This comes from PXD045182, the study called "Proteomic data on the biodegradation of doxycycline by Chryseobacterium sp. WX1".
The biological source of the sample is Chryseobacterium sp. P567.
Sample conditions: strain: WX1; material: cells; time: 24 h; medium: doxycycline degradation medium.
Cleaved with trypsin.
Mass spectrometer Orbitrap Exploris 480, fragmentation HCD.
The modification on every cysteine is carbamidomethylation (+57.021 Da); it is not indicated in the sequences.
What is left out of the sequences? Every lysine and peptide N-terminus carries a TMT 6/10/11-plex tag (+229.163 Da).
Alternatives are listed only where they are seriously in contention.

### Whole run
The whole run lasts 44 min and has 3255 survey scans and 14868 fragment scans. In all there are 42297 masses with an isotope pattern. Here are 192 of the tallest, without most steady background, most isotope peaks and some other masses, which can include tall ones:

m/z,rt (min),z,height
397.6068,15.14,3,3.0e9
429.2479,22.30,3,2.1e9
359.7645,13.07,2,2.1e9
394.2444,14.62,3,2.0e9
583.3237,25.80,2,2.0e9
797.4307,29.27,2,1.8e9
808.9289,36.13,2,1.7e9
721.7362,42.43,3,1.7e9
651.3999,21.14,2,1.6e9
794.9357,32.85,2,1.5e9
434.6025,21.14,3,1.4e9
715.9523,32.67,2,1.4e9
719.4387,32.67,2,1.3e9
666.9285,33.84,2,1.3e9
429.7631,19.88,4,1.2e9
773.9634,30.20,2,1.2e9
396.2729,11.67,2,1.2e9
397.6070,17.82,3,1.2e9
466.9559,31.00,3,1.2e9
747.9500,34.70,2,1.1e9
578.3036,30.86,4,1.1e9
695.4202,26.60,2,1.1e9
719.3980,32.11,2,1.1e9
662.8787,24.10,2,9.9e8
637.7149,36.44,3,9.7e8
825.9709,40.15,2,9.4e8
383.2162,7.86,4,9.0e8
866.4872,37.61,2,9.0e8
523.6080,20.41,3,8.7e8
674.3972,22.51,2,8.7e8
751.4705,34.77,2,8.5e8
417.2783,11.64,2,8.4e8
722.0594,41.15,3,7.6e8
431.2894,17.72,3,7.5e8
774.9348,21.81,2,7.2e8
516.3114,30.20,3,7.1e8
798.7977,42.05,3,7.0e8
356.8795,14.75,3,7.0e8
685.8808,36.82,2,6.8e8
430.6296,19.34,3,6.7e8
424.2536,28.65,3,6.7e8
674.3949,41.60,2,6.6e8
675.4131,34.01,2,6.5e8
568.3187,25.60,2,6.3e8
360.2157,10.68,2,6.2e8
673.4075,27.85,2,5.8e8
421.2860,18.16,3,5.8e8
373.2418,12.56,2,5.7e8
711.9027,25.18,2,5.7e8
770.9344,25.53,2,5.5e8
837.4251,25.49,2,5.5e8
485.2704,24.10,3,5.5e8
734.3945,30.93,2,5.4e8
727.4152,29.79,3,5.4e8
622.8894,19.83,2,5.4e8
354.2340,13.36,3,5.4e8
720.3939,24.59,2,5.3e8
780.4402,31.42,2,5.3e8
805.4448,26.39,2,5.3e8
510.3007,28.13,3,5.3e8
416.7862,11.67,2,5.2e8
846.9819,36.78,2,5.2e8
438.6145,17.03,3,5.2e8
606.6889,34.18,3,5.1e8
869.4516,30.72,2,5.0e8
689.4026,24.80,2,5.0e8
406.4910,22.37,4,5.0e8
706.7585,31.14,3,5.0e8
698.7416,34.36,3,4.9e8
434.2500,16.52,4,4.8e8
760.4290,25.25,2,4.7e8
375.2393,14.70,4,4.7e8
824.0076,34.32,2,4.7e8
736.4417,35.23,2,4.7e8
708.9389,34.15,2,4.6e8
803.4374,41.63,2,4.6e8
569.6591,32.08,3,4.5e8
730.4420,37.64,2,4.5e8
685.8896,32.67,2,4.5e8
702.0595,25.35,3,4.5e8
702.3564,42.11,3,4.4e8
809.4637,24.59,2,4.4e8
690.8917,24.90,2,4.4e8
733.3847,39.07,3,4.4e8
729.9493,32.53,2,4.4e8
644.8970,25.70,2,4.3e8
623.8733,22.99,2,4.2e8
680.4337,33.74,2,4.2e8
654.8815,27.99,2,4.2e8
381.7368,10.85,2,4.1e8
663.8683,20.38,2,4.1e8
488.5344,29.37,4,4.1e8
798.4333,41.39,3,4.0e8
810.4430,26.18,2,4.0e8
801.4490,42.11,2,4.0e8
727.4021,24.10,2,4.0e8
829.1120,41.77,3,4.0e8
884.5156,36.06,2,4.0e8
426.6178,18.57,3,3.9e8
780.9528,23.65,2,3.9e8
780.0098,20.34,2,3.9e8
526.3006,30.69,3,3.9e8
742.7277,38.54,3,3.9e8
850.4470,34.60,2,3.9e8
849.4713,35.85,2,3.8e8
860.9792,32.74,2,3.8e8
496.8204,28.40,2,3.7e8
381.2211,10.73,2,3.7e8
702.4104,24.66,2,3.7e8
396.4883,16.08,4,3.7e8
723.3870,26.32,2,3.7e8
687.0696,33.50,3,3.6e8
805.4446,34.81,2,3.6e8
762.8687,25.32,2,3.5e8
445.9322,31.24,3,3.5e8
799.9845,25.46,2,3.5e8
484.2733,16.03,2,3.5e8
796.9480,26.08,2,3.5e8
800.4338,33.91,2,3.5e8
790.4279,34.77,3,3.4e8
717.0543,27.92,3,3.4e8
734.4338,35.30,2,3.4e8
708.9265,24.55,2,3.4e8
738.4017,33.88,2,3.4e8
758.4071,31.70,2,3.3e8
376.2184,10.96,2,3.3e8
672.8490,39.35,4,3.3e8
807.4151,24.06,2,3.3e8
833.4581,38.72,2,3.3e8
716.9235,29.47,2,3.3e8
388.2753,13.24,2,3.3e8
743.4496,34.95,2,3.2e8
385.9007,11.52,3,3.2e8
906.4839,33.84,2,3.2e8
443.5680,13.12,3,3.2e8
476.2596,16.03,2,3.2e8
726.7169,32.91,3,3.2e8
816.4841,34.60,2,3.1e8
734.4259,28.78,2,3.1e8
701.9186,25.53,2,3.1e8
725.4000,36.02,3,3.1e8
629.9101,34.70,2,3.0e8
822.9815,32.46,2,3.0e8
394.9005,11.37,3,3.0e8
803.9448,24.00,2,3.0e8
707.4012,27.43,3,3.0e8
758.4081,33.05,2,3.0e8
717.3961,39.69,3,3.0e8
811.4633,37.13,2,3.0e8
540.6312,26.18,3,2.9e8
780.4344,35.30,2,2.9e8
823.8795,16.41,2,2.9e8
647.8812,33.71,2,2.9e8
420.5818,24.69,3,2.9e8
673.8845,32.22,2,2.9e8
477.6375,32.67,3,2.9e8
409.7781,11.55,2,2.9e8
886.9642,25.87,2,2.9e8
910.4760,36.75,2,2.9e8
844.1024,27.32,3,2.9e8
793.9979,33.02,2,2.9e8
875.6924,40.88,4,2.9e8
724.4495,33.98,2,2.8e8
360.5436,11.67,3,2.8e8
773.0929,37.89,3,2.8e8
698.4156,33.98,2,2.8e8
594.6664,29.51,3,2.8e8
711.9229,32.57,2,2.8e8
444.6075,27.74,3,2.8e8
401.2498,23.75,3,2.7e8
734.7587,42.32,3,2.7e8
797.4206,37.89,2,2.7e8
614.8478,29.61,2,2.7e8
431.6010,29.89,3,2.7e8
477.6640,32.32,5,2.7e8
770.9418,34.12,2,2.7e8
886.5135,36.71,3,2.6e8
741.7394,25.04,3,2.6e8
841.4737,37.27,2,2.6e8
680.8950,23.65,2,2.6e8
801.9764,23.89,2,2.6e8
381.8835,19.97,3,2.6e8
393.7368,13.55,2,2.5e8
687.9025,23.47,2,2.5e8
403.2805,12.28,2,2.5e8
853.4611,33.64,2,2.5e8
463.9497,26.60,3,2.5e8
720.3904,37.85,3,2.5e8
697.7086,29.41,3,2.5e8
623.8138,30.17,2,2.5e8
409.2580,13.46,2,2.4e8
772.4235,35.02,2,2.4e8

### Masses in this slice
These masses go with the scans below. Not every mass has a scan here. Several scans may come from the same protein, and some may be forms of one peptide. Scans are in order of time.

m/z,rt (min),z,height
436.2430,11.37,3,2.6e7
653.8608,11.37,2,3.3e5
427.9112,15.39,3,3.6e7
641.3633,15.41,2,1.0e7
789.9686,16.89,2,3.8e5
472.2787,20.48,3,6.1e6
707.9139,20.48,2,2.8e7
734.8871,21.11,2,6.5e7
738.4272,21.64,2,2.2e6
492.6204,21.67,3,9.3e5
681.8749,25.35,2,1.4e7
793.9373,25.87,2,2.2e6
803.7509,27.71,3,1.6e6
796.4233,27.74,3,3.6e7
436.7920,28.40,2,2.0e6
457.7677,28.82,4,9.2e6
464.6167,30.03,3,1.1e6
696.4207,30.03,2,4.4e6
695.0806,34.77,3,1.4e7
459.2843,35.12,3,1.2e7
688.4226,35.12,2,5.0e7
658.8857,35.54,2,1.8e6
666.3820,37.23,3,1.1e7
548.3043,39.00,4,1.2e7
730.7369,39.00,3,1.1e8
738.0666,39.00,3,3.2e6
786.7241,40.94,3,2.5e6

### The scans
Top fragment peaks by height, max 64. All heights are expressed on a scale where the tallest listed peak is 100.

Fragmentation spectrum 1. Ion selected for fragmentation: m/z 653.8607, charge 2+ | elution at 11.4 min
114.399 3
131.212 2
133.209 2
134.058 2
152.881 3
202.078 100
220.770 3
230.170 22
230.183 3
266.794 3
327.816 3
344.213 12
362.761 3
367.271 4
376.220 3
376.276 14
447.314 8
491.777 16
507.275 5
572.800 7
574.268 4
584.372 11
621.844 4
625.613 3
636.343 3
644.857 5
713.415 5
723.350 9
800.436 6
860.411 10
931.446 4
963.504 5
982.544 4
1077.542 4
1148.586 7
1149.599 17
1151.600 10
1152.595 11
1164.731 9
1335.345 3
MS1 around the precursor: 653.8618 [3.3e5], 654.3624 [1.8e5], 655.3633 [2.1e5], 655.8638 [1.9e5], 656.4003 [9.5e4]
Interpretation: NYSEHAK
ID confidence: fairly confident
From: FAA hydrolase family protein (EG352_10835, A0AAD1DWF3, Chryseobacterium indologenes)
Peak labels: intact tag at 230.170, b1 at 344.213, y1 at 376.276, y2 at 447.314, b2 at 507.275, y3 at 584.372, prec-H2O²⁺ at 644.857, y4 at 713.415, b4 at 723.350, b5 at 860.411, b6 at 931.446, y6 at 963.504

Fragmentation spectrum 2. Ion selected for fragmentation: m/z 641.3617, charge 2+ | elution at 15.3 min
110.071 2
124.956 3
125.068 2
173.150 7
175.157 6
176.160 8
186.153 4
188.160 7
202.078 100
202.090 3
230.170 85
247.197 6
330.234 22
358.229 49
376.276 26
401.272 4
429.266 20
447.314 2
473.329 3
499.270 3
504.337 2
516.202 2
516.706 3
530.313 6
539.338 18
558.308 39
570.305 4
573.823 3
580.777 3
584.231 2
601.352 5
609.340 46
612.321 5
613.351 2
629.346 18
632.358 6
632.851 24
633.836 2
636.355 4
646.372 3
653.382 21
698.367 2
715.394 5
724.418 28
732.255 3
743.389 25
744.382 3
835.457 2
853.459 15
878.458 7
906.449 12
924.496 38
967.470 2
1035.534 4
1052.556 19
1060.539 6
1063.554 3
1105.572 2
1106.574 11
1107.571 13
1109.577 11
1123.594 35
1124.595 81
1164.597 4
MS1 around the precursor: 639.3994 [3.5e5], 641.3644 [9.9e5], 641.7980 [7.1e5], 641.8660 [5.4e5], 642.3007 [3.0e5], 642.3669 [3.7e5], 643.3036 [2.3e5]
Interpretation: QAEANYK
ID confidence: confident
From: Efflux RND transporter periplasmic adaptor subunit (EU348_22140, A0A411DTL4, Chryseobacterium indologenes)
Peak labels: intact tag at 230.170, a1 at 330.234, b1 at 358.229, y1 at 376.276, a2 at 401.272, b2 at 429.266, a3 at 530.313, y2 at 539.338, b3 at 558.308, a4 at 601.352, b4-NH3 at 612.321, b4 at 629.346, prec-H2O²⁺ at 632.358, prec-NH3²⁺ at 632.851, y3-NH3 at 636.355, y3 at 653.382, a5 at 715.394, y4 at 724.418, b5 at 743.389, y5-H2O at 835.457, y5 at 853.459, a6 at 878.458, b6 at 906.449, y6 at 924.496

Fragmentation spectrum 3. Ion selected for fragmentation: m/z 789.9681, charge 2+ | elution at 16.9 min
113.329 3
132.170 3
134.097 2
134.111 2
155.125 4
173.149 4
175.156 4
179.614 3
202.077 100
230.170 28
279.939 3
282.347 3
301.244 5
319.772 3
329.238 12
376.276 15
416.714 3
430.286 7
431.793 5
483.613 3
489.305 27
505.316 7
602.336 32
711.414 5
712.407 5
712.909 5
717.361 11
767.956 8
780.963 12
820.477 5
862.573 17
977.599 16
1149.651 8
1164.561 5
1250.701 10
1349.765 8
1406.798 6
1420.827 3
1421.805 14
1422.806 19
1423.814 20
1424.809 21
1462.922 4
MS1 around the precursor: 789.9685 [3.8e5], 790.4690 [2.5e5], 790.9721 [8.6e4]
Interpretation: VTGN[Deamidated]DKEK
ID confidence: confident
From: Alpha-2-macroglobulin domain-containing protein (EU348_02905, A0A411DIF3, Chryseobacterium indologenes)
Peak labels: intact tag at 230.170, a1 at 301.244, b1 at 329.238, y1 at 376.276, b2 at 430.286, y4²⁺ at 489.305, y2 at 505.316, b4 at 602.336, b5 at 717.361, prec-H2O²⁺ at 780.963, y3 at 862.573, y4 at 977.599, y6 at 1149.651, y7 at 1250.701

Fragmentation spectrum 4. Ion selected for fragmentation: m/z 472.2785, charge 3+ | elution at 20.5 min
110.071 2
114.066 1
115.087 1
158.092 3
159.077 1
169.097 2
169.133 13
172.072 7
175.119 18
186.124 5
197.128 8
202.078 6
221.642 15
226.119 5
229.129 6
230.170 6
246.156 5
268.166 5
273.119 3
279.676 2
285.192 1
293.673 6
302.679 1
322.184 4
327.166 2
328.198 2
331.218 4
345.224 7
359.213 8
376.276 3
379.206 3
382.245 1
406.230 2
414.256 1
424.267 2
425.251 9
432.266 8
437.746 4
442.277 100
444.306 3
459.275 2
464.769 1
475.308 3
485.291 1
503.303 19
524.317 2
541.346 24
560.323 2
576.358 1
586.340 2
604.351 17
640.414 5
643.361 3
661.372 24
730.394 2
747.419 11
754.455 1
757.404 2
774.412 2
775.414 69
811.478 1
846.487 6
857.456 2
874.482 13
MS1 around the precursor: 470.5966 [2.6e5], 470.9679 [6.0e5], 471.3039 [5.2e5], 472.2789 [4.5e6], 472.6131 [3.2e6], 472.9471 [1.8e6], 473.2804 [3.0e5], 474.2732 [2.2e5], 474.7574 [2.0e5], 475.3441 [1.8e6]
Interpretation: TTATGNVVPVAR
ID confidence: confident
From: 2,3-bisphosphoglycerate-independent phosphoglycerate mutase (gpmI, A0A411DTC7, Chryseobacterium indologenes)
Peak labels: y1-NH3 at 158.092, internal TG at 159.077, internal VP-CO at 169.133, internal GN at 172.072, y1 at 175.119, internal VP at 197.128, y4²⁺ at 221.642, y2-NH3 at 229.129, intact tag at 230.170, y2 at 246.156, internal PVA at 268.166, internal TGN at 273.119, y3-NH3 at 328.198, b1 at 331.218, y3 at 345.224, b2-H2O at 414.256, y4-H2O at 424.267, y4-NH3 at 425.251, b2 at 432.266, y4 at 442.277, a3 at 475.308, b3-H2O at 485.291, b3 at 503.303, y5-NH3 at 524.317, y5 at 541.346, a4 at 576.358, b4-H2O at 586.340, b4 at 604.351, y6 at 640.414, b5-H2O at 643.361, b5 at 661.372, a6 at 747.419, y7 at 754.455, b6-H2O at 757.404, b6 at 775.414, y8 at 811.478, a7 at 846.487, b7-NH3 at 857.456, b7 at 874.482

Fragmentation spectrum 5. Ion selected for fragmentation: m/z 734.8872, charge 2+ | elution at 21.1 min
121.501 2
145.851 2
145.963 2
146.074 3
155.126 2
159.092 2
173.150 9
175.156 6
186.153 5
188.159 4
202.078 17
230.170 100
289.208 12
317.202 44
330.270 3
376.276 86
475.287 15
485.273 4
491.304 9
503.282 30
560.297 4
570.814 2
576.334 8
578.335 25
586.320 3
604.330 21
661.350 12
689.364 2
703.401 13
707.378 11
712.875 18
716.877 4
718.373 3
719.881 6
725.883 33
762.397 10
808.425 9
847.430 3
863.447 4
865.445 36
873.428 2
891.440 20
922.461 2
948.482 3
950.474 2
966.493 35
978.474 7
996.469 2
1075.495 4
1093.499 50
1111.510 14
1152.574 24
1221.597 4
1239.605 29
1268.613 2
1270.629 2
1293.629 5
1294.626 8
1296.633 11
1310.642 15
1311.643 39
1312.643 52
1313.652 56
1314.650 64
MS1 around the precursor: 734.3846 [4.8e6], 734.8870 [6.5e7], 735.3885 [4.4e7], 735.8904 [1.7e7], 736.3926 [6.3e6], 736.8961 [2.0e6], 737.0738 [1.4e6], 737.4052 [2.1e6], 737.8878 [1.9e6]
Interpretation: SWTGTESDK
ID confidence: confident
From: Alpha-2-macroglobulin domain-containing protein (EU348_02905, A0A411DIF3, Chryseobacterium indologenes)
Peak labels: imm. W at 159.092, intact tag at 230.170, a1 at 289.208, b1 at 317.202, y1 at 376.276, a2 at 475.287, b2-H2O at 485.273, y2 at 491.304, b2 at 503.282, a3 at 576.334, y3 at 578.335, b3-H2O at 586.320, b3 at 604.330, b4 at 661.350, y4-H2O at 689.364, y4 at 707.378, prec-H2O²⁺ at 725.883, b5 at 762.397, y5 at 808.425, y6-H2O at 847.430, a6 at 863.447, y6 at 865.445, b6-H2O at 873.428, b6 at 891.440, y7-H2O at 948.482, a7 at 950.474, y7 at 966.493, b7 at 978.474, b8-H2O at 1075.495, b8 at 1093.499, y8 at 1152.574

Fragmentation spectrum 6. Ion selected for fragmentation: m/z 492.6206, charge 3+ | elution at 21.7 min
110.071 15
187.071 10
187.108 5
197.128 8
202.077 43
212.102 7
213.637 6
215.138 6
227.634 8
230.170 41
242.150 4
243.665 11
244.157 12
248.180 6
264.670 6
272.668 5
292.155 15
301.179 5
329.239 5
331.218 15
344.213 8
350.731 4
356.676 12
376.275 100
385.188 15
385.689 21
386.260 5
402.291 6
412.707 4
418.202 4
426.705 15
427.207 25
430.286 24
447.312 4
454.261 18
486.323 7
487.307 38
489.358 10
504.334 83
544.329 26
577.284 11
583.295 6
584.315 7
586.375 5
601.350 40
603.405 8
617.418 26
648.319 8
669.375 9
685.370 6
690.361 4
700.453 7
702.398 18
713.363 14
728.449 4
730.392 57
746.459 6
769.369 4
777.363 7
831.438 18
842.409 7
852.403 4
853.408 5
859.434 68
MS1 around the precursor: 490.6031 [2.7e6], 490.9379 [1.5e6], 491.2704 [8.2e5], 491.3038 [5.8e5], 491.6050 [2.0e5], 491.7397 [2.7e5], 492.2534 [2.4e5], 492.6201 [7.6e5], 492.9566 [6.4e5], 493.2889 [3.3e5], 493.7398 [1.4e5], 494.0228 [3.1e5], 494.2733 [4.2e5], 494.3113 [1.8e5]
Interpretation: TVNGEELQK
ID confidence: confident
From: Alpha-2-macroglobulin domain-containing protein (EU348_02905, A0A411DIF3, Chryseobacterium indologenes)
Peak labels: internal GE at 187.071, intact tag at 230.170, internal LQ at 242.150, y2-NH3²⁺ at 244.157, b1 at 331.218, y1 at 376.275, a2 at 402.291, b2 at 430.286, y2-H2O at 486.323, y2-NH3 at 487.307, y2 at 504.334, b3 at 544.329, b4 at 601.350, y3 at 617.418, a5 at 702.398, b5-NH3 at 713.363, y4-H2O at 728.449, b5 at 730.392, y4 at 746.459, a6 at 831.438, b6-NH3 at 842.409, b6 at 859.434

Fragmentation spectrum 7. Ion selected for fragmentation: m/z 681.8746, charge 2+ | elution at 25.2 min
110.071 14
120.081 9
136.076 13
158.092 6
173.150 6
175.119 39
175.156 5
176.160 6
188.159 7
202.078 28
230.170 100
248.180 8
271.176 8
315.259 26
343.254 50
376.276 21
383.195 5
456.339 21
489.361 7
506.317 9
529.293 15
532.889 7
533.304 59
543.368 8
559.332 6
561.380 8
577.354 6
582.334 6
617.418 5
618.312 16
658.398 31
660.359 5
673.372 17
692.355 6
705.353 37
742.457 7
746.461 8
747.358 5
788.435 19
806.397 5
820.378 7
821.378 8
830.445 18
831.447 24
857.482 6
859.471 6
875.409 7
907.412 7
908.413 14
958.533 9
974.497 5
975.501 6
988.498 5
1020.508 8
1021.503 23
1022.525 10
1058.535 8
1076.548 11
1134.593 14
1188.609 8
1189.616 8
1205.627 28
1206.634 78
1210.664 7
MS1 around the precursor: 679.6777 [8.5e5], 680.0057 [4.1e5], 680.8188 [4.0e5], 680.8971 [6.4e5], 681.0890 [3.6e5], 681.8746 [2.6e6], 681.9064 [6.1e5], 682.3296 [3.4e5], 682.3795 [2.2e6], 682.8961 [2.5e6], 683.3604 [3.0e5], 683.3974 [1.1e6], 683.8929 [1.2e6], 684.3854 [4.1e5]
Interpretation: LLSN[Deamidated]GN[Deamidated]SGTIR
ID confidence: confident
From: Efflux RND transporter periplasmic adaptor subunit (EU348_22140, A0A411DTL4, Chryseobacterium indologenes)
Peak labels: y1-NH3 at 158.092, y1 at 175.119, intact tag at 230.170, y2-NH3 at 271.176, a1 at 315.259, b1 at 343.254, b2 at 456.339, y5 at 533.304, b3 at 543.368, b4 at 658.398, y7 at 705.353, y8 at 820.378, b6 at 830.445, y9 at 907.412, b8 at 974.497

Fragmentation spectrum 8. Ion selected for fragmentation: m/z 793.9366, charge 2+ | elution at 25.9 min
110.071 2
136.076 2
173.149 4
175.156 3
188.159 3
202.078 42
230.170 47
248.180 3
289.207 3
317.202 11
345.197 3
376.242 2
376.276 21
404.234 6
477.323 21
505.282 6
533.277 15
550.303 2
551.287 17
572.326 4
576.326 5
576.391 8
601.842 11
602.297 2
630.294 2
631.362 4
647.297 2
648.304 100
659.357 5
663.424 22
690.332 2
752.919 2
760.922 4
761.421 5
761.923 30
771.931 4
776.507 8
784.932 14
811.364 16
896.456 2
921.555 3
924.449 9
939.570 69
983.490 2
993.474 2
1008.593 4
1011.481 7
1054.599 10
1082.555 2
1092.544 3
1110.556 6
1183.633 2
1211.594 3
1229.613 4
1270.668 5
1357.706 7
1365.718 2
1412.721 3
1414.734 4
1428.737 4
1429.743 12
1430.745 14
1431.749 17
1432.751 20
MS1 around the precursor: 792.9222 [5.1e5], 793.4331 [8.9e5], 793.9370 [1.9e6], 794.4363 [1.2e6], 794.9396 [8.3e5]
Interpretation: SSEN[Deamidated]YISVTK
ID confidence: leaning
Alternative assignments: SSEN[Deamidated]YLSVTK, doubtful
The sequence fits with Ile and with Leu.
From: Alpha-2-macroglobulin domain-containing protein (EU348_02905, A0A411DIF3, Chryseobacterium indologenes)
Peak labels for the leading candidate: imm. Y at 136.076, intact tag at 230.170, a1 at 289.207, b1 at 317.202, a2 at 376.242, y1 at 376.276, b2 at 404.234, y2 at 477.323, a3 at 505.282, b3 at 533.277, y3 at 576.391, b4-H2O at 630.294, b4 at 648.304, y4 at 663.424, y5 at 776.507, prec-H2O²⁺ at 784.932, b5 at 811.364, a6 at 896.456, y6-H2O at 921.555, b6 at 924.449, y6 at 939.570, a7 at 983.490, b7-H2O at 993.474, b7 at 1011.481, y7 at 1054.599, a8 at 1082.555, b8-H2O at 1092.544, b8 at 1110.556, y8 at 1183.633, b9 at 1211.594, y9 at 1270.668

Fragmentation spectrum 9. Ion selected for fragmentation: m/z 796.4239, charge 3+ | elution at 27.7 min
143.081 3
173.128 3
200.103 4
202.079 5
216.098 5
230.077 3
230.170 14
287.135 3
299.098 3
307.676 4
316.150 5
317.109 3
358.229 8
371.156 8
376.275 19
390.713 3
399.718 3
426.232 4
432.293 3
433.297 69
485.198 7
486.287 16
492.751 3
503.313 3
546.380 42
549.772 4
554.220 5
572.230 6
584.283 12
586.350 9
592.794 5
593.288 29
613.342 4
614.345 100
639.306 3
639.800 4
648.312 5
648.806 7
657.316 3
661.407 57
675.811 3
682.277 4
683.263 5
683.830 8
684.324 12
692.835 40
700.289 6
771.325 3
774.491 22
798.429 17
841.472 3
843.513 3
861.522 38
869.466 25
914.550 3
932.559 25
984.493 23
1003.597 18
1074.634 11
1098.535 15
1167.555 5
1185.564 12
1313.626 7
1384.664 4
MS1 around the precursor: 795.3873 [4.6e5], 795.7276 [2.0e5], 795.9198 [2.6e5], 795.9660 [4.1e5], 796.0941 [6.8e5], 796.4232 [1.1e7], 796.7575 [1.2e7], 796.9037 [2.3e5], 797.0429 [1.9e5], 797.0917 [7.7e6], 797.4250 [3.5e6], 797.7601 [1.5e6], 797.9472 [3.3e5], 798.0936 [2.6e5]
Interpretation: QQQPSADNSQAAASLDLGK
ID confidence: confident
From: Alpha-2-macroglobulin domain-containing protein (EU348_02905, A0A411DIF3, Chryseobacterium indologenes)
Peak labels: internal AA at 143.081, internal QA at 200.103, internal SQ at 216.098, internal DN at 230.077, intact tag at 230.170, internal SQA at 287.135, internal DNS-H2O at 299.098, internal SLD at 316.150, internal DNS at 317.109, b1 at 358.229, internal PSAD at 371.156, y1 at 376.275, y2 at 433.297, internal PSADN at 485.198, b2 at 486.287, y3 at 546.380, internal PSADNS at 572.230, a3 at 586.350, b3 at 614.345, y4 at 661.407, y5 at 774.491, b5 at 798.429, a6 at 841.472, y6-H2O at 843.513, y6 at 861.522, b6 at 869.466, y7-H2O at 914.550, y7 at 932.559, b7 at 984.493, y8 at 1003.597, y9 at 1074.634, b8 at 1098.535, b9-H2O at 1167.555, b9 at 1185.564, b10 at 1313.626, b11 at 1384.664

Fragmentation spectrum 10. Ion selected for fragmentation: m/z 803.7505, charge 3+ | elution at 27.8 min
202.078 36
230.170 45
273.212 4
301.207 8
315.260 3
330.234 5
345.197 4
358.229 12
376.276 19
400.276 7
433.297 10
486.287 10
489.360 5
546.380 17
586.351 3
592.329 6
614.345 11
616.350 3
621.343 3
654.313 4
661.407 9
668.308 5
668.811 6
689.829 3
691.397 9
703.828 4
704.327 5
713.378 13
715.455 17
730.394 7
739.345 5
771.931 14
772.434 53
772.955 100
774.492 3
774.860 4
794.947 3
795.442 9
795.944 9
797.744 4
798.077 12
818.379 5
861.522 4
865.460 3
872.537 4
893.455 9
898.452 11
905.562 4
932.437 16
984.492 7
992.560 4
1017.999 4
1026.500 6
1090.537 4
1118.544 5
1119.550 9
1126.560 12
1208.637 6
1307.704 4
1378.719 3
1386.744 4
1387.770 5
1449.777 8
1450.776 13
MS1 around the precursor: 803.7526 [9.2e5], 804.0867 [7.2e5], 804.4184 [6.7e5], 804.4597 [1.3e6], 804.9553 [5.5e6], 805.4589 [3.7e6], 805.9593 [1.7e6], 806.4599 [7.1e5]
Interpretation: not identified

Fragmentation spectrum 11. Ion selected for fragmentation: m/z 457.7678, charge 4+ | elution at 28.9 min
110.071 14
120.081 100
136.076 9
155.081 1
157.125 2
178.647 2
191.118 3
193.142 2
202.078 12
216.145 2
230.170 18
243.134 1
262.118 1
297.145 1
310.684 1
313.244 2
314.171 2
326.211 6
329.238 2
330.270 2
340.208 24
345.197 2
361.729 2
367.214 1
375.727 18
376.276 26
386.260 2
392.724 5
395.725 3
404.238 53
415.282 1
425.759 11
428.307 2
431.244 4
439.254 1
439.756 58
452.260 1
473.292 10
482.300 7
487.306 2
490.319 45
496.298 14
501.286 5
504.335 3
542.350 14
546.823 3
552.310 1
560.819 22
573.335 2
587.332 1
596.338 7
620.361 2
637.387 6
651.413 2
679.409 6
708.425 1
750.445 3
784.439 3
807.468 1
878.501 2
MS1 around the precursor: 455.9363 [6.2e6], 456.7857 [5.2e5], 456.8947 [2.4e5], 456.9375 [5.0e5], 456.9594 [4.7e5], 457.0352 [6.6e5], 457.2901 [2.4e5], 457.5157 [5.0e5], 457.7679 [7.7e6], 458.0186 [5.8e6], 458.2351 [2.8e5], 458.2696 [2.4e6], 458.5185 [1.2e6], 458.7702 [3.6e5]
Interpretation: VVNHAGALEAFNK
ID confidence: confident
From: Alpha-2-macroglobulin domain-containing protein (EU348_02905, A0A411DIF3, Chryseobacterium indologenes)
Peak labels: imm. H at 110.071, imm. F at 120.081, intact tag at 230.170, internal LE at 243.134, internal FN at 262.118, y3-NH3²⁺ at 310.684, internal ALE at 314.171, b1 at 329.238, b4²⁺ at 340.208, b5-NH3²⁺ at 367.214, b5²⁺ at 375.727, y1 at 376.276, b6-NH3²⁺ at 395.725, b6²⁺ at 404.238, b2 at 428.307, b7-NH3²⁺ at 431.244, b7²⁺ at 439.756, y2-NH3 at 473.292, y2 at 490.319, b8²⁺ at 496.298, b3 at 542.350, b9-NH3²⁺ at 552.310, b9²⁺ at 560.819, b10-H2O²⁺ at 587.332, b10²⁺ at 596.338, y3-NH3 at 620.361, y3 at 637.387, a4 at 651.413, b4 at 679.409, y4 at 708.425, b5 at 750.445, b6 at 807.468, b7 at 878.501

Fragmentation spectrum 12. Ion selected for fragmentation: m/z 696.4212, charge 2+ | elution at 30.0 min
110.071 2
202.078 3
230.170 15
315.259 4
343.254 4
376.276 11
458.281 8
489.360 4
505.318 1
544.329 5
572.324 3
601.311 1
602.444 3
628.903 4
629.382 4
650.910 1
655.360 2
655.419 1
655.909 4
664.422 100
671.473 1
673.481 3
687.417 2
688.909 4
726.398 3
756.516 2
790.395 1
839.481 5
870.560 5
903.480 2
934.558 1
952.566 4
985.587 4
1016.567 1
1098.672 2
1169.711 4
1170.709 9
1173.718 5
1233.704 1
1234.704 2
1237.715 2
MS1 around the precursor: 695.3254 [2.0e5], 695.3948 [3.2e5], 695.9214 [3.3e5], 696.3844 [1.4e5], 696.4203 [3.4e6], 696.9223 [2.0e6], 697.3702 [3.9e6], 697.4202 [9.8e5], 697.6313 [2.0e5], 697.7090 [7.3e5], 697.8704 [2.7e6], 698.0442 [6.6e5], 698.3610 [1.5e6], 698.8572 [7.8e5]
Interpretation: IDNM[Oxidation]ALIK
ID confidence: confident
From: Efflux RND transporter periplasmic adaptor subunit (EU348_22140, A0A411DTL4, Chryseobacterium indologenes)
Peak labels: intact tag at 230.170, a1 at 315.259, b1 at 343.254, y1 at 376.276, b2 at 458.281, y2 at 489.360, a3 at 544.329, b3 at 572.324, y3 at 602.444, b4-CH4SO at 655.360, prec-CH4SO²⁺ at 664.422, y4 at 673.481, prec-H2O²⁺ at 687.417, b5-CH4SO at 726.398, y5-CH4SO at 756.516, b5 at 790.395, b6-CH4SO at 839.481, y6-CH4SO at 870.560, b6 at 903.480, y6 at 934.558, b7-CH4SO at 952.566, y7-CH4SO at 985.587, b7 at 1016.567

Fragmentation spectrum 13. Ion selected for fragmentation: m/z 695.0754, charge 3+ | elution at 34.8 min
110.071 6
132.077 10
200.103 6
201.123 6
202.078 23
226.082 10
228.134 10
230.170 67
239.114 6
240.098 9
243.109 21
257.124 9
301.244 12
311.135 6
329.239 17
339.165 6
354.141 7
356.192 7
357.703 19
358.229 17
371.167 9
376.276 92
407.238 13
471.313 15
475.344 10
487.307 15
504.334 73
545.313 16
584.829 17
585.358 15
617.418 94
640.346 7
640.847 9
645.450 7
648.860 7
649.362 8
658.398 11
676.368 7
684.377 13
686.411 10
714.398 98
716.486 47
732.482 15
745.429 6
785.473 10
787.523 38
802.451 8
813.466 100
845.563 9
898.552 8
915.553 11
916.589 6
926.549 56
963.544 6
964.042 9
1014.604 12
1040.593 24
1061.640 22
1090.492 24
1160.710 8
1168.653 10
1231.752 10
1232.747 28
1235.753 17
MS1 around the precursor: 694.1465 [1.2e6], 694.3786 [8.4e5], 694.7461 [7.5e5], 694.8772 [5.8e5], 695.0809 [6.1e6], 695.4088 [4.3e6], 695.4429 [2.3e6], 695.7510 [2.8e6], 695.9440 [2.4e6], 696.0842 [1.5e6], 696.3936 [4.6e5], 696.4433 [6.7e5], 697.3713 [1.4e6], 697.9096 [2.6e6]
Interpretation: QLNEVLNQQAVLQK
ID confidence: fairly confident
From: Uncharacterized protein (EU348_04240, A0A411DJ80, Chryseobacterium indologenes)
Peak labels: internal QA at 200.103, internal LN at 228.134, intact tag at 230.170, internal NQ at 243.109, internal QQ at 257.124, internal LNQ at 356.192, b1 at 358.229, internal NQQ at 371.167, y1 at 376.276, b2 at 471.313, y2-NH3 at 487.307, y2 at 504.334, b3 at 585.358, y3 at 617.418, b4 at 714.398, y4 at 716.486, a5 at 785.473, y5 at 787.523, b5 at 813.466, y6-NH3 at 898.552, b6 at 926.549, b7 at 1040.593, b8 at 1168.653

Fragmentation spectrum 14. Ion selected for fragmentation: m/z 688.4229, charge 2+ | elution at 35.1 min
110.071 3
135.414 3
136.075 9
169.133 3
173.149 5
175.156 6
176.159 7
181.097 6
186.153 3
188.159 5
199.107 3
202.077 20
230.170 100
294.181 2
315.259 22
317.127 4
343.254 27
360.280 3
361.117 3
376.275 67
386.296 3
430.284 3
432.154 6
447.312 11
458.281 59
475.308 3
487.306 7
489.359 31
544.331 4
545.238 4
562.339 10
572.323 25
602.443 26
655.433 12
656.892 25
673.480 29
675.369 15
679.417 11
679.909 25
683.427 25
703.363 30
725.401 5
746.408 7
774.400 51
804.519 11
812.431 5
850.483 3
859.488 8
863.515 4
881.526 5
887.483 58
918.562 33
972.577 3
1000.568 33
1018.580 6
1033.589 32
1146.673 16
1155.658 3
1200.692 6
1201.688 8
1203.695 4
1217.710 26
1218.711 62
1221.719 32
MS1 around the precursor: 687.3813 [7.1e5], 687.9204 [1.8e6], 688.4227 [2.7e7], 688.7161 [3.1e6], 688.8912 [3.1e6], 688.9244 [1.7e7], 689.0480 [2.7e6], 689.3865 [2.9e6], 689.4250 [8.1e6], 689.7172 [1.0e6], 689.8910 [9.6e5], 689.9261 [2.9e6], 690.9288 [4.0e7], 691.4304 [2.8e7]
Relative to scan 12, the neutral mass is about 16.00 Da lighter. Recurring here: that scan's b1, b2, b3, y1, y2, y3 and y4. Moved by the same mass: that scan's b5 to 774.400, b6 to 887.483, b7 to 1000.568, y6 to 918.562.
Interpretation: IDNMALIK
ID confidence: confident
From: Efflux RND transporter periplasmic adaptor subunit (EU348_22140, A0A411DTL4, Chryseobacterium indologenes)
Peak labels: intact tag at 230.170, a1 at 315.259, internal NMA at 317.127, b1 at 343.254, internal DNM at 361.117, y1 at 376.275, a2 at 430.284, internal DNMA at 432.154, b2 at 458.281, y2 at 489.359, a3 at 544.331, b3 at 572.323, y3 at 602.443, y4 at 673.480, a4 at 675.369, prec-H2O²⁺ at 679.417, prec-NH3²⁺ at 679.909, b4 at 703.363, a5 at 746.408, b5 at 774.400, y5 at 804.519, a6 at 859.488, b6 at 887.483, y6 at 918.562, a7 at 972.577, b7 at 1000.568, y7 at 1033.589

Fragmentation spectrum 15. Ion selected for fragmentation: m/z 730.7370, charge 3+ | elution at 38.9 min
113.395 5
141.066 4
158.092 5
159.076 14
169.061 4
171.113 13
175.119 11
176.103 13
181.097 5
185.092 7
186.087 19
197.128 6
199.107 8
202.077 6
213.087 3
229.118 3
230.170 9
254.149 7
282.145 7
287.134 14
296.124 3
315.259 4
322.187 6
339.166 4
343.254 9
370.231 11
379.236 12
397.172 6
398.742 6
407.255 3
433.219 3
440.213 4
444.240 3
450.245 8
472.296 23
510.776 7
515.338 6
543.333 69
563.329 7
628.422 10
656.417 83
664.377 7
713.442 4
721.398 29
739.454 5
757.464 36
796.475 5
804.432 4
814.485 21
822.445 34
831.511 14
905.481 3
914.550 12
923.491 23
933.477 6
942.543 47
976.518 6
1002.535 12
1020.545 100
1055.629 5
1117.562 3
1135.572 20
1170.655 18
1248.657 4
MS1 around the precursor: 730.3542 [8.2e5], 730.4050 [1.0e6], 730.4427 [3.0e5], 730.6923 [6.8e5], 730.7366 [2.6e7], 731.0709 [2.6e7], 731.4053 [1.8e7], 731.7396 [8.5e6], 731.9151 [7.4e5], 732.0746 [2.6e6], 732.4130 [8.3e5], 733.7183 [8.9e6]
Interpretation: IEAITGQIDPTTGTIQFR
ID confidence: confident
From: Efflux RND transporter periplasmic adaptor subunit (EU348_22140, A0A411DTL4, Chryseobacterium indologenes)
Peak labels: internal TG-H2O at 141.066, y1-NH3 at 158.092, internal TG at 159.076, internal PT-CO at 171.113, y1 at 175.119, internal PT-H2O at 181.097, internal DP-CO at 185.092, internal GQ at 186.087, internal PT at 199.107, internal DP at 213.087, internal ID at 229.118, intact tag at 230.170, internal TGQ at 287.134, a1 at 315.259, y2 at 322.187, b1 at 343.254, y3-NH3 at 433.219, y3 at 450.245, b2 at 472.296, y9²⁺ at 510.776, a3 at 515.338, b3 at 543.333, y4 at 563.329, a4 at 628.422, b4 at 656.417, y5 at 664.377, y6 at 721.398, b5-H2O at 739.454, b5 at 757.464, b6-H2O at 796.475, y7-H2O at 804.432, b6 at 814.485, y7 at 822.445, y8-H2O at 905.481, a7 at 914.550, y8 at 923.491, b7 at 942.543, y9-H2O at 1002.535, y9 at 1020.545, b8 at 1055.629, y10-H2O at 1117.562, y10 at 1135.572, b9 at 1170.655, y11 at 1248.657

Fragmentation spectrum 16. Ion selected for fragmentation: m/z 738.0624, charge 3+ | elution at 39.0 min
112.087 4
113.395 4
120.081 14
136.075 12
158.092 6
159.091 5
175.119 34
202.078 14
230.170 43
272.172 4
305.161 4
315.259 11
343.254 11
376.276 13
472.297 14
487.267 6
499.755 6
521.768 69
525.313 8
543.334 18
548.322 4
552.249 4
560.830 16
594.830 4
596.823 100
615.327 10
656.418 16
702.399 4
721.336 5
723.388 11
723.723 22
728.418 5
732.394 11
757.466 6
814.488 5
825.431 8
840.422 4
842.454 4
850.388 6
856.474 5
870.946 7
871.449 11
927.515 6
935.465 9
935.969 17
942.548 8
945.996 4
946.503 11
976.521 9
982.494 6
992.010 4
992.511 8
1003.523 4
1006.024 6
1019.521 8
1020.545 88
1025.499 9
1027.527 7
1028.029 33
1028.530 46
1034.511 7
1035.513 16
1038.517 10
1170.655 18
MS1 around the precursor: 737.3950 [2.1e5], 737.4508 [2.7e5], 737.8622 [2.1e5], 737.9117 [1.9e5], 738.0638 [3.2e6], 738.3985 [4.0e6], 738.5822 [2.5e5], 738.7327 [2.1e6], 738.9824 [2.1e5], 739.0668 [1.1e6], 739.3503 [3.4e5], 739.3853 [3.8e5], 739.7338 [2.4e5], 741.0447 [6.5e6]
Relative to scan 15, this peptide measures about 21.98 Da heavier. Recurring here: that scan's b2, b3, b4, b5, b6, b7, y1 and y9.
Interpretation: IEAITGQIDPTTGTIQFR with a sodium ion in place of a proton (+21.982 Da); the site is not settled
ID confidence: fairly confident
From: Efflux RND transporter periplasmic adaptor subunit (EU348_22140, A0A411DTL4, Chryseobacterium indologenes)
Peak labels: imm. R-NH3 at 112.087, imm. F at 120.081, y1-NH3 at 158.092, y1 at 175.119, intact tag at 230.170, y2-NH3 at 305.161, a1 at 315.259, b1 at 343.254, b2 at 472.297, b3 at 543.334, b4 at 656.418, prec-NH3³⁺ at 732.394, b5 at 757.466, b6 at 814.488, y16²⁺ at 870.946, y16²⁺ 13C at 871.449, y17²⁺ at 935.465, y17²⁺ 13C at 935.969, b7 at 942.548, y9-NH3 at 1003.523, y9 at 1020.545

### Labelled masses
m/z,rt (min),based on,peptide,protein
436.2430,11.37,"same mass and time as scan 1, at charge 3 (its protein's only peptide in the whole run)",NYSEHAK,FAA hydrolase family protein (A0AAD1DWF3) (rests on one peptide)
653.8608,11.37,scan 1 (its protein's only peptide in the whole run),NYSEHAK,FAA hydrolase family protein (A0AAD1DWF3) (rests on one peptide)
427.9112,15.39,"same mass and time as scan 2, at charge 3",QAEANYK,Efflux RND transporter periplasmic adaptor subunit (A0A411DTL4)
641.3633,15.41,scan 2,QAEANYK,Efflux RND transporter periplasmic adaptor subunit (A0A411DTL4)
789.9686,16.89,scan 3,VTGN[Deamidated]DKEK,Alpha-2-macroglobulin domain-containing protein (A0A411DIF3)
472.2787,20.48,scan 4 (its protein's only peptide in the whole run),TTATGNVVPVAR,gpmI (rests on one peptide)
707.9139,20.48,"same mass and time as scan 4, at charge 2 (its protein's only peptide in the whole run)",TTATGNVVPVAR,gpmI (rests on one peptide)
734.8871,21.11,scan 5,SWTGTESDK,Alpha-2-macroglobulin domain-containing protein (A0A411DIF3)
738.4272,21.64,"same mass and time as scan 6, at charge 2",TVNGEELQK,Alpha-2-macroglobulin domain-containing protein (A0A411DIF3)
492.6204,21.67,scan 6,TVNGEELQK,Alpha-2-macroglobulin domain-containing protein (A0A411DIF3)
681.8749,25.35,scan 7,LLSN[Deamidated]GN[Deamidated]SGTIR,Efflux RND transporter periplasmic adaptor subunit (A0A411DTL4)
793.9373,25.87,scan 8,SSEN[Deamidated]YISVTK (I or L uncertain),Alpha-2-macroglobulin domain-containing protein (A0A411DIF3)
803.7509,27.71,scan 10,unlabelled,-
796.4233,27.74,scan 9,QQQPSADNSQAAASLDLGK,Alpha-2-macroglobulin domain-containing protein (A0A411DIF3)
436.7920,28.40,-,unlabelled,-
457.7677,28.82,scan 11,VVNHAGALEAFNK,Alpha-2-macroglobulin domain-containing protein (A0A411DIF3)
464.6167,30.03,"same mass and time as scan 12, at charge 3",IDNM[Oxidation]ALIK,Efflux RND transporter periplasmic adaptor subunit (A0A411DTL4)
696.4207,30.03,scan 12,IDNM[Oxidation]ALIK,Efflux RND transporter periplasmic adaptor subunit (A0A411DTL4)
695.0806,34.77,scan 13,QLNEVLNQQAVLQK,Uncharacterized protein (A0A411DJ80)
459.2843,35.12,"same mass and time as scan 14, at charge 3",IDNMALIK,Efflux RND transporter periplasmic adaptor subunit (A0A411DTL4)
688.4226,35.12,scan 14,IDNMALIK,Efflux RND transporter periplasmic adaptor subunit (A0A411DTL4)
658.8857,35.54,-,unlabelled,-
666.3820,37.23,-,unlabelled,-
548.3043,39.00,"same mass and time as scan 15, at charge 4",IEAITGQIDPTTGTIQFR,Efflux RND transporter periplasmic adaptor subunit (A0A411DTL4)
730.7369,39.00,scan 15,IEAITGQIDPTTGTIQFR,Efflux RND transporter periplasmic adaptor subunit (A0A411DTL4)
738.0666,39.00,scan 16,"IEAITGQIDPTTGTIQFR plus a sodium ion in place of a proton (+21.982 Da), site not determined",Efflux RND transporter periplasmic adaptor subunit (A0A411DTL4)
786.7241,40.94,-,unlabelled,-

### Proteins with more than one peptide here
- Scans 2, 7, 12, 14, 15 and 16: 4 peptides of Efflux RND transporter periplasmic adaptor subunit (EU348_22140, A0A411DTL4, Chryseobacterium indologenes). These scans cover residues 164-170, 266-283, 292-302 and 347-354 of its 395 residues.
- Scans 3, 5, 6, 8, 9 and 11: 6 peptides of Alpha-2-macroglobulin domain-containing protein (EU348_02905, A0A411DIF3, Chryseobacterium indologenes). These scans cover residues 868-886, 1044-1051, 1707-1719, 1763-1771, 1834-1843 and 1851-1859 of its 1977 residues.